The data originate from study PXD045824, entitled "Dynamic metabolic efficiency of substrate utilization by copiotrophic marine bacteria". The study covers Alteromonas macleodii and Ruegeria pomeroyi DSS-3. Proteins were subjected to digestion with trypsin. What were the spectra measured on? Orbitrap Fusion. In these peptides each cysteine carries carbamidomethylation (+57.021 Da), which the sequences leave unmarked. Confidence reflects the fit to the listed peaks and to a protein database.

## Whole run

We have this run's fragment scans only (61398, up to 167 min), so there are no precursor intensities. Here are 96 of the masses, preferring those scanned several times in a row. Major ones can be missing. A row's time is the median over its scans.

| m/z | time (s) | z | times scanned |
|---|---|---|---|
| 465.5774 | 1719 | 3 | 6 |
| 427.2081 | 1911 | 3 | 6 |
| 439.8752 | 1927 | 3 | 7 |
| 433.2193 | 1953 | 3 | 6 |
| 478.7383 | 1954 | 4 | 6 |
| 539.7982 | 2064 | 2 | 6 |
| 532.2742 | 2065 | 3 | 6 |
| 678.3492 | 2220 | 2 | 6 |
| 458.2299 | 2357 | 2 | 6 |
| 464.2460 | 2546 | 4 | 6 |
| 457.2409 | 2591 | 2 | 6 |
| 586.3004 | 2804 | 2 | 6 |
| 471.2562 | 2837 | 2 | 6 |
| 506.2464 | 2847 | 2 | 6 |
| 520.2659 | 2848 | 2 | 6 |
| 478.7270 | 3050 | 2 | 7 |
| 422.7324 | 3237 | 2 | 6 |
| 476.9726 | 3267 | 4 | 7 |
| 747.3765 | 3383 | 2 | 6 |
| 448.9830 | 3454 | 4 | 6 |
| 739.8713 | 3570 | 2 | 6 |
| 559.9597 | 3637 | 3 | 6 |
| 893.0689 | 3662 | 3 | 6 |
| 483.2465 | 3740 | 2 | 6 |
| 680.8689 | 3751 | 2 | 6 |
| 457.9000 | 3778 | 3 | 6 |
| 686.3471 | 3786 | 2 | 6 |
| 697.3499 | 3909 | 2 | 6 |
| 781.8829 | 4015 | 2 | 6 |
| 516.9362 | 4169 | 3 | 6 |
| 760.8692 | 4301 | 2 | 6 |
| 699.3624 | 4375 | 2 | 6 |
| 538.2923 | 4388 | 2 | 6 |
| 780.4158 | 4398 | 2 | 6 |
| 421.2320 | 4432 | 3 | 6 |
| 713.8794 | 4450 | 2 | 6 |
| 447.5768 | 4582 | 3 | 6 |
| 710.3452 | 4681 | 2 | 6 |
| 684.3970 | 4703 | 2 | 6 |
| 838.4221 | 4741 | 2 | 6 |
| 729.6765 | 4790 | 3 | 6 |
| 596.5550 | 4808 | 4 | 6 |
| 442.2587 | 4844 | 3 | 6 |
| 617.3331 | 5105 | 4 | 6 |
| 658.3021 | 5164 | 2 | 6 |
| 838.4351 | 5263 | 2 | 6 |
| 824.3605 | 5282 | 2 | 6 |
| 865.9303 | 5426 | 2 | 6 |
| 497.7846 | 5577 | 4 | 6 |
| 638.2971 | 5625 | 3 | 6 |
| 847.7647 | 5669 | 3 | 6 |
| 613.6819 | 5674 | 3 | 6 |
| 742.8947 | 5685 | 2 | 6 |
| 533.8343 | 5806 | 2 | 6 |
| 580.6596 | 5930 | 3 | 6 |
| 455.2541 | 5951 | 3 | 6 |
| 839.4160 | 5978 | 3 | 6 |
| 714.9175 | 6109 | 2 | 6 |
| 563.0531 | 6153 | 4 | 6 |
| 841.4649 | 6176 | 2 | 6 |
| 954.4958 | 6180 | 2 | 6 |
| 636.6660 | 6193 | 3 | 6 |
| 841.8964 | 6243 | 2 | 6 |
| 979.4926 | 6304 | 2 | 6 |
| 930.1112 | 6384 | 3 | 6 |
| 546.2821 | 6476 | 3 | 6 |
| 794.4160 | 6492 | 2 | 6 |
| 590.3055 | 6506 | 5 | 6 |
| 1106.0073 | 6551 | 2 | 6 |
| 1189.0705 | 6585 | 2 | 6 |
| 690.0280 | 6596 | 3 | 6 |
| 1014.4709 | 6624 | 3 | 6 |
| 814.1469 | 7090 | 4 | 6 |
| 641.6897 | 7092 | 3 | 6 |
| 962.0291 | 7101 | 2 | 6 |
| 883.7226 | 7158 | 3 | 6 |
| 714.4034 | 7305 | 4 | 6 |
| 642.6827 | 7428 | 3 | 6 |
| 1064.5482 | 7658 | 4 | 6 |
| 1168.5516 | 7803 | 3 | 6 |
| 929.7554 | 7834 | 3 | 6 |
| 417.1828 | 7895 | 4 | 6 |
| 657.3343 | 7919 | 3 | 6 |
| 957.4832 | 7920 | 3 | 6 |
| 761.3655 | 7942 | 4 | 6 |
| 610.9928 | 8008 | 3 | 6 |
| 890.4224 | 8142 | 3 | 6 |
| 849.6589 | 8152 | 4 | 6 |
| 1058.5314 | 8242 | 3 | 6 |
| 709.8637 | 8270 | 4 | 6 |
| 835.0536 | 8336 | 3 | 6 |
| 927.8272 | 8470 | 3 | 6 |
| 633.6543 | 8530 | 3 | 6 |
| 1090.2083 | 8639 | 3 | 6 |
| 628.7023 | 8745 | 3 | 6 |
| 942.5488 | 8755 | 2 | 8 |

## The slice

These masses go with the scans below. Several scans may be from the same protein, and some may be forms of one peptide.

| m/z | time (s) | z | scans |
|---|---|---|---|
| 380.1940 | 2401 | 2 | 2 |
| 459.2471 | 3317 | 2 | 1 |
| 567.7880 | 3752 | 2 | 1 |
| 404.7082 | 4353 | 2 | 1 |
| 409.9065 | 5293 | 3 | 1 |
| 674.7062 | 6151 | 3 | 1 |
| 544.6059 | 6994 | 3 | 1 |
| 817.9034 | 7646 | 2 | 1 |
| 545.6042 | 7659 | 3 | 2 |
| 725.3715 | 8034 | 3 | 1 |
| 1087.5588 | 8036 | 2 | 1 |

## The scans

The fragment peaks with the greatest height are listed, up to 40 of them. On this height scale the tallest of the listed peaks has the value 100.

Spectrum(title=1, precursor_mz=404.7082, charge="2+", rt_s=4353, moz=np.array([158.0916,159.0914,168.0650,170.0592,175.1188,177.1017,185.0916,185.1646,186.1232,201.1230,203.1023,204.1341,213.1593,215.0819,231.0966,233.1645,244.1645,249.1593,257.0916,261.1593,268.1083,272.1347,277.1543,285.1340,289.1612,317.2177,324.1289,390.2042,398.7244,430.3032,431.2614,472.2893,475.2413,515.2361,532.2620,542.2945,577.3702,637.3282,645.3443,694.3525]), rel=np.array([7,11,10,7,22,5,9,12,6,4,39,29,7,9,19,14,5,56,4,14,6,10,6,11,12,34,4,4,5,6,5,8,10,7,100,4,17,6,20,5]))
Interpretation: YLGWGGR
Certainty: confident
Source protein: Oxidoreductase, zinc-binding dehydrogenase family (SPOA0430, Q5LKF1)
Fragment annotation: y1 175.1188, y3 289.1612, y4 475.2413, y5 532.2620, y6 645.3443, b2 277.1543, y1-NH3 158.0916, y3-NH3 272.1347, y5-NH3 515.2361, a2 249.1593, imm. W 159.0914

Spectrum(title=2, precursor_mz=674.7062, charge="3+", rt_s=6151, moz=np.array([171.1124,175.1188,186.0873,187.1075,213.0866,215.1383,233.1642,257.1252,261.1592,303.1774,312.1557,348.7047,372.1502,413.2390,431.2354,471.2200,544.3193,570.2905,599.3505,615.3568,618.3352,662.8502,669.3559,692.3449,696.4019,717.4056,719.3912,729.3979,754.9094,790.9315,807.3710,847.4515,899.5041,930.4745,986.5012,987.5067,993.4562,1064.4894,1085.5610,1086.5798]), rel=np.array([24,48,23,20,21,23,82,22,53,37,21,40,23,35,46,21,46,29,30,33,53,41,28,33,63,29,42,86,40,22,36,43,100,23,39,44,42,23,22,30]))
Interpretation: AGQDVVVIGAGGVGLNAIQGAR
Certainty: confident
Source protein: Oxidoreductase, zinc-binding dehydrogenase family (SPOA0430, Q5LKF1)
Fragment annotation: y1 175.1188, y3 303.1774, y4 431.2354, y5 544.3193, y6 615.3568, y7 729.3979, y9 899.5041, b3 257.1252, b4 372.1502, b5 471.2200, b6 570.2905, b7 669.3559, internal-GAG 186.0873, internal-DVVV 413.2390

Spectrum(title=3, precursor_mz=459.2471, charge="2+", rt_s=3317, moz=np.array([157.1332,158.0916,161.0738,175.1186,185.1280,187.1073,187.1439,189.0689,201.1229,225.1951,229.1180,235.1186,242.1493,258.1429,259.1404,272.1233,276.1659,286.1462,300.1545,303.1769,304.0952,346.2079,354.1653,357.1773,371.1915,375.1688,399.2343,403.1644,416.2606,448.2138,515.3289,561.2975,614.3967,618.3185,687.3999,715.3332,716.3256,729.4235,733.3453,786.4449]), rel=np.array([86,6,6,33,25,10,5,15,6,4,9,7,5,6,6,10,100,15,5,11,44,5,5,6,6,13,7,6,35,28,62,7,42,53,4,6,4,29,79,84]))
Interpretation: MGDVVIQR
Certainty: confident
Source protein: Oxidoreductase, zinc-binding dehydrogenase family (SPOA0430, Q5LKF1)
Fragment annotation: y1 175.1186, y2 303.1769, y3 416.2606, y4 515.3289, y5 614.3967, y6 729.4235, y7 786.4449, b2 189.0689, b3 304.0952, b4 403.1644, y1-NH3 158.0916, y3-NH3 399.2343, a2 161.0738, a4 375.1688, internal-IQ 242.1493, internal-GDV 272.1233, internal-GDVV 371.1915
Apparently also in the isolation window: ALDGLGDTR/2 at m/z 459.24, with b2 185.1280, y2 276.1659, b3 300.1545, b4 357.1773, y4 448.2138, y5 561.2975, y6 618.3185, y7 733.3453

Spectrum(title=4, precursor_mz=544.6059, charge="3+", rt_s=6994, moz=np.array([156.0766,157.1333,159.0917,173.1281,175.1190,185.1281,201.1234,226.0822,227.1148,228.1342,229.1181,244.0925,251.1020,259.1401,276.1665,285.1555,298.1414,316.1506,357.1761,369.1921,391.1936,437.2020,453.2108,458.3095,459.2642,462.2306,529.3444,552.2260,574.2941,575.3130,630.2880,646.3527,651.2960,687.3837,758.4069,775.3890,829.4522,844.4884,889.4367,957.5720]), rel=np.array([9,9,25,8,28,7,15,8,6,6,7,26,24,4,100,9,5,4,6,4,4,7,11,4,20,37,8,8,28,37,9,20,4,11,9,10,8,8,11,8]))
Interpretation: WSLDQINEAIADTR
Certainty: confident
Source protein: Oxidoreductase, zinc-binding dehydrogenase family (SPOA0430, Q5LKF1)
Fragment annotation: y1 175.1190, y2 276.1665, y3 391.1936, y4 462.2306, y5 575.3130, y6 646.3527, y7 775.3890, y8 889.4367, b5 630.2880, y2-NH3 259.1401, b3-H2O 369.1921, internal-AI-CO 157.1333, internal-SL-CO 173.1281, internal-AI 185.1281, internal-SL 201.1234, internal-IN 228.1342, internal-LD 229.1181, internal-DQ 244.0925, internal-SLD-H2O 298.1414, internal-SLD 316.1506, internal-LDQ 357.1761, imm. W 159.0917

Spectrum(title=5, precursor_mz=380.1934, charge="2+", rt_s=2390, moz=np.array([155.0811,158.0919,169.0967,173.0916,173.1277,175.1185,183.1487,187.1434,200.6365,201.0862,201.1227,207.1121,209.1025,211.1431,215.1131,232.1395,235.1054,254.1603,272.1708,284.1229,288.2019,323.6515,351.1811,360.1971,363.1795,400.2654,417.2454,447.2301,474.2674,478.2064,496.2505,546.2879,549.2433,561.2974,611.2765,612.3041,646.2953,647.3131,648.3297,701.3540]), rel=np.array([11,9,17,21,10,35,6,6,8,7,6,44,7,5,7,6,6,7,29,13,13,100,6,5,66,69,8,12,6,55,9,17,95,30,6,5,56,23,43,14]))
Interpretation: IPADMGR
Certainty: confident
Source protein: Oxidoreductase, zinc-binding dehydrogenase family (SPOA0430, Q5LKF1)
Fragment annotation: y1 175.1185, y2 232.1395, y3 363.1795, y4 478.2064, y5 549.2433, y6 646.2953, y6++ 323.6515, b2 211.1431, y1-NH3 158.0919, y2-NH3 215.1131, a2 183.1487, internal-PA 169.0967, internal-PAD 284.1229

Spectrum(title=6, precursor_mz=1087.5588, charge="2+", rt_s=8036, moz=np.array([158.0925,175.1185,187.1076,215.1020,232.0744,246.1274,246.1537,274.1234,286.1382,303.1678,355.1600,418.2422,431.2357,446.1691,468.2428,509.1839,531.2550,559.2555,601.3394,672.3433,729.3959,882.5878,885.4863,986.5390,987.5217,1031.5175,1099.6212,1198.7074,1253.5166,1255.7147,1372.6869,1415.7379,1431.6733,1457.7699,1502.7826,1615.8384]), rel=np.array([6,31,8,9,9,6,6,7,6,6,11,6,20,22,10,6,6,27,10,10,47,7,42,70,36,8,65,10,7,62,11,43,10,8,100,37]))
Interpretation: DVACLLSCGVITGVGAAVNAAR
Certainty: confident
Source protein: Oxidoreductase, zinc-binding dehydrogenase family (SPOA0430, Q5LKF1)
Fragment annotation: y1 175.1185, y2 246.1537, y4 431.2357, y6 601.3394, y8 729.3959, y10 885.4863, y11 986.5390, y12 1099.6212, y13 1198.7074, y14 1255.7147, y15 1415.7379, y16 1502.7826, y17 1615.8384, b2 215.1020, b3 286.1382, b4 446.1691, b5 559.2555, b6 672.3433, y1-NH3 158.0925, a2 187.1076, a5 531.2550, internal-AC 232.0744, internal-CL-CO 246.1274, internal-CL 274.1234

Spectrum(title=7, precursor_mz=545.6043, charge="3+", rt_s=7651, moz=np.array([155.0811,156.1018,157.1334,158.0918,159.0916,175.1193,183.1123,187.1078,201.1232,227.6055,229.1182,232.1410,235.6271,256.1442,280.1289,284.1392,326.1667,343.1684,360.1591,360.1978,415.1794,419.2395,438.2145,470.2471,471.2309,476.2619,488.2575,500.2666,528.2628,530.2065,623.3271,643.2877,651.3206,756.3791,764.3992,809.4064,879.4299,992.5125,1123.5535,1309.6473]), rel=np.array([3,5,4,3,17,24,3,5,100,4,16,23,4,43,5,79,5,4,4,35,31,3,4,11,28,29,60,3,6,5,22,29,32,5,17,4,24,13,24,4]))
Interpretation: DIPWMIDLYQQGR
Certainty: confident
Source protein: Oxidoreductase, zinc-binding dehydrogenase family (SPOA0430, Q5LKF1)
Fragment annotation: y1 175.1193, y2 232.1410, y3 360.1978, y4 488.2575, y5 651.3206, y6 764.3992, y7 879.4299, y8 992.5125, y9 1123.5535, y10 1309.6473, b2 229.1182, b3 326.1667, b5 643.2877, b6 756.3791, y1-NH3 158.0918, y3-NH3 343.1684, y4-H2O 470.2471, y4-NH3 471.2309, a2 201.1232, internal-PW-CO 256.1442, internal-PW 284.1392, internal-MID 360.1591, internal-PWM 415.1794, internal-IPWM 528.2628, imm. W 159.0916

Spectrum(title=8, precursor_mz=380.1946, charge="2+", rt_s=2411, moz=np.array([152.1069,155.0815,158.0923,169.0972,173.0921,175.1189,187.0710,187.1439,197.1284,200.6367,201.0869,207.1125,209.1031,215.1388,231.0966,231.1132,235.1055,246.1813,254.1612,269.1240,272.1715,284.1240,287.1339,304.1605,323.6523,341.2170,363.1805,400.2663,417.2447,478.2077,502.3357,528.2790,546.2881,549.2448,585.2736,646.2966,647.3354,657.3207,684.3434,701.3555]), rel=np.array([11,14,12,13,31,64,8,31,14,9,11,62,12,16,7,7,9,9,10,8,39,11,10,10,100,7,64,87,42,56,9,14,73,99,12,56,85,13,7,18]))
The same precursor as scan 5 and at about the same time. Shared peaks include scan 5's y1, y3, y4, y5, y6 and y6++.
Interpretation: IPADMGR
Certainty: confident
Source protein: Oxidoreductase, zinc-binding dehydrogenase family (SPOA0430, Q5LKF1)
Fragment annotation: y1 175.1189, y3 363.1805, y4 478.2077, y5 549.2448, y6 646.2966, y6++ 323.6523, b6 585.2736, y1-NH3 158.0923, y4-NH3++ 231.0966, internal-PA 169.0972, internal-AD 187.0710, internal-PAD 284.1240

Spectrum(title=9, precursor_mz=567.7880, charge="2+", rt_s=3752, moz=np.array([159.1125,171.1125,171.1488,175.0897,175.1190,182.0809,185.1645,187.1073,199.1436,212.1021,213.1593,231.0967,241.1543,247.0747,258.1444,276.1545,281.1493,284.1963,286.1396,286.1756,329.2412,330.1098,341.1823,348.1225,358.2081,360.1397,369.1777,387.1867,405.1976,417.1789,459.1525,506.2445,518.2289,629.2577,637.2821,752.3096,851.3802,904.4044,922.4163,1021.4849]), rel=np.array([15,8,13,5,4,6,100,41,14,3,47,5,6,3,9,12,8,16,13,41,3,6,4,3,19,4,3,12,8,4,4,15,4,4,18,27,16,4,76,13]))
Interpretation: IVAVDMTEEK
Certainty: confident
Source protein: Oxidoreductase, zinc-binding dehydrogenase family (SPOA0430, Q5LKF1)
Fragment annotation: y2 276.1545, y3 405.1976, y4 506.2445, y5 637.2821, y6 752.3096, y7 851.3802, y8 922.4163, y9 1021.4849, b2 213.1593, b3 284.1963, y2-H2O 258.1444, y3-H2O 387.1867, y8-H2O 904.4044, a2 185.1645, internal-VA 171.1125, internal-TE 231.0967, internal-DM 247.0747, internal-AVD 286.1396, internal-DMT-H2O 330.1098, internal-DMT 348.1225, internal-TEE 360.1397, internal-AVDM 417.1789

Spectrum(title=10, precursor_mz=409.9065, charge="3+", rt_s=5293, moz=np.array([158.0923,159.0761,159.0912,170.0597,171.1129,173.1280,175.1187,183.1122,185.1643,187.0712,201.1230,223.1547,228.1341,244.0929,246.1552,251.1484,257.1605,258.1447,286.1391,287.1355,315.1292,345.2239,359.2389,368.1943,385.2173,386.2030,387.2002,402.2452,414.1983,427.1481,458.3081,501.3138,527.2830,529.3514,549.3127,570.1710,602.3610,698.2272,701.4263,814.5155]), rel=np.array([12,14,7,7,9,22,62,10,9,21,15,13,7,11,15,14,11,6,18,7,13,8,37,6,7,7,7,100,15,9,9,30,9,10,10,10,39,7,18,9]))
Interpretation: GADAVLVTVGAVR
Certainty: confident
Source protein: Oxidoreductase, zinc-binding dehydrogenase family (SPOA0430, Q5LKF1)
Fragment annotation: y1 175.1187, y3 345.2239, y4 402.2452, y5 501.3138, y6 602.3610, y7 701.4263, y8 814.5155, b3 244.0929, b4 315.1292, b5 414.1983, b6 527.2830, y1-NH3 158.0923, y2-NH3 257.1605, y4-NH3 385.2173, a4 287.1355, a5 386.2030, internal-AD-CO 159.0761, internal-AV 171.1129, internal-VT-CO 173.1280, internal-VT-H2O 183.1122, internal-AD 187.0712, internal-VT 201.1230, internal-VGA 228.1341, internal-TVG 258.1447, internal-DAV 286.1391

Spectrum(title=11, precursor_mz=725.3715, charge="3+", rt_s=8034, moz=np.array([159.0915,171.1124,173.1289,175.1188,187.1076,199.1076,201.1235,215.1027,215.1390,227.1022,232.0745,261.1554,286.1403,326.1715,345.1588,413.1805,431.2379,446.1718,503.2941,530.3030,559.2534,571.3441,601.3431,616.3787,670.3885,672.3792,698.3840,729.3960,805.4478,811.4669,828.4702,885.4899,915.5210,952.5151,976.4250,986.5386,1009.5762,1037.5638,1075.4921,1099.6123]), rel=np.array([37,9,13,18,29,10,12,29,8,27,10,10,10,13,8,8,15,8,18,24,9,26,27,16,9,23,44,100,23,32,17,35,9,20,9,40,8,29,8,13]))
The same neutral mass as scan 6, in a different charge state and at about the same time. Recurring here: scan 6's b5, y1, y4, y6, y8, y10, y11 and y12.
Interpretation: DVACLLSCGVITGVGAAVNAAR
Certainty: confident
Source protein: Oxidoreductase, zinc-binding dehydrogenase family (SPOA0430, Q5LKF1)
Fragment annotation: y1 175.1188, y4 431.2379, y5 530.3030, y6 601.3431, y7 672.3792, y8 729.3960, y9 828.4702, y10 885.4899, y11 986.5386, y12 1099.6123, b2 215.1027, b3 286.1403, b4 446.1718, b5 559.2534, b9 976.4250, b10 1075.4921, a2 187.1076, internal-VA 171.1124, internal-LS-CO 173.1289, internal-LS 201.1235, internal-IT 215.1390, internal-AC 232.0745, internal-ACL 345.1588
Apparently also in the isolation window: LREGLEIPEWFSFPEVVK/3 at m/z 725.72, with y5 571.3441, b6 698.3840, y7 805.4478, b7 811.4669, y8 952.5151, b9 1037.5638

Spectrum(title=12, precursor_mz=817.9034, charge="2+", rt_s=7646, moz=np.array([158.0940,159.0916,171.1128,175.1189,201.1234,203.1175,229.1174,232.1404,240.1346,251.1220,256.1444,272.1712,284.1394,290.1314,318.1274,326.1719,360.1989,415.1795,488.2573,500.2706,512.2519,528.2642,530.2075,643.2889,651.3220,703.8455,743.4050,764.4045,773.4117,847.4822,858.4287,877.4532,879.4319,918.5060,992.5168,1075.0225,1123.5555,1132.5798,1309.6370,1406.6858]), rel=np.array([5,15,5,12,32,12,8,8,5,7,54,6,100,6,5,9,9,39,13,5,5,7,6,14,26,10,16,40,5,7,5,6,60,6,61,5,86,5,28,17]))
Same neutral mass as scan 7, in a different charge state and at about the same time. The peaks in common include scan 7's y3, y4, y5, y6, y7, y8, y9 and y10.
Interpretation: DIPWMIDLYQQGR
Certainty: confident
Source protein: Oxidoreductase, zinc-binding dehydrogenase family (SPOA0430, Q5LKF1)
Fragment annotation: y1 175.1189, y2 232.1404, y3 360.1989, y4 488.2573, y5 651.3220, y6 764.4045, y7 879.4319, y8 992.5168, y9 1123.5555, y10 1309.6370, y11 1406.6858, y11++ 703.8455, b2 229.1174, b3 326.1719, b4 512.2519, b5 643.2889, y1-NH3 158.0940, a2 201.1234, internal-PW-CO 256.1444, internal-PW 284.1394, internal-WM-CO 290.1314, internal-WM 318.1274, internal-PWM 415.1795, internal-IPWM 528.2642, imm. W 159.0916

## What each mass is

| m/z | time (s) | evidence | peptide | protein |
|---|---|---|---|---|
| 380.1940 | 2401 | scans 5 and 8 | IPADMGR | Oxidoreductase, zinc-binding dehydrogenase family (Q5LKF1) |
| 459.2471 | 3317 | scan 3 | MGDVVIQR | Oxidoreductase, zinc-binding dehydrogenase family (Q5LKF1) |
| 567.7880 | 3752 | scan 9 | IVAVDMTEEK | Oxidoreductase, zinc-binding dehydrogenase family (Q5LKF1) |
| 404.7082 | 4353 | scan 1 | YLGWGGR | Oxidoreductase, zinc-binding dehydrogenase family (Q5LKF1) |
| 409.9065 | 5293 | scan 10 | GADAVLVTVGAVR | Oxidoreductase, zinc-binding dehydrogenase family (Q5LKF1) |
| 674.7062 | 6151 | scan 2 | AGQDVVVIGAGGVGLNAIQGAR | Oxidoreductase, zinc-binding dehydrogenase family (Q5LKF1) |
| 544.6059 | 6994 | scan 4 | WSLDQINEAIADTR | Oxidoreductase, zinc-binding dehydrogenase family (Q5LKF1) |
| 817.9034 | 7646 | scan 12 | DIPWMIDLYQQGR | Oxidoreductase, zinc-binding dehydrogenase family (Q5LKF1) |
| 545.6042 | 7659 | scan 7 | DIPWMIDLYQQGR | Oxidoreductase, zinc-binding dehydrogenase family (Q5LKF1) |
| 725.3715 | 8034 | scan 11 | DVACLLSCGVITGVGAAVNAAR | Oxidoreductase, zinc-binding dehydrogenase family (Q5LKF1) |
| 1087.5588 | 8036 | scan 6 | DVACLLSCGVITGVGAAVNAAR | Oxidoreductase, zinc-binding dehydrogenase family (Q5LKF1) |

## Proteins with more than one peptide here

- Scans 1, 2, 3, 4, 5, 6, 7, 8, 9, 10, 11 and 12: 9 peptides of Oxidoreductase, zinc-binding dehydrogenase family (SPOA0430, Q5LKF1). These scans cover residues 149-177, 180-201, 208-217, 249-261, 269-275, 307-327 and 338-351 of its 364 residues.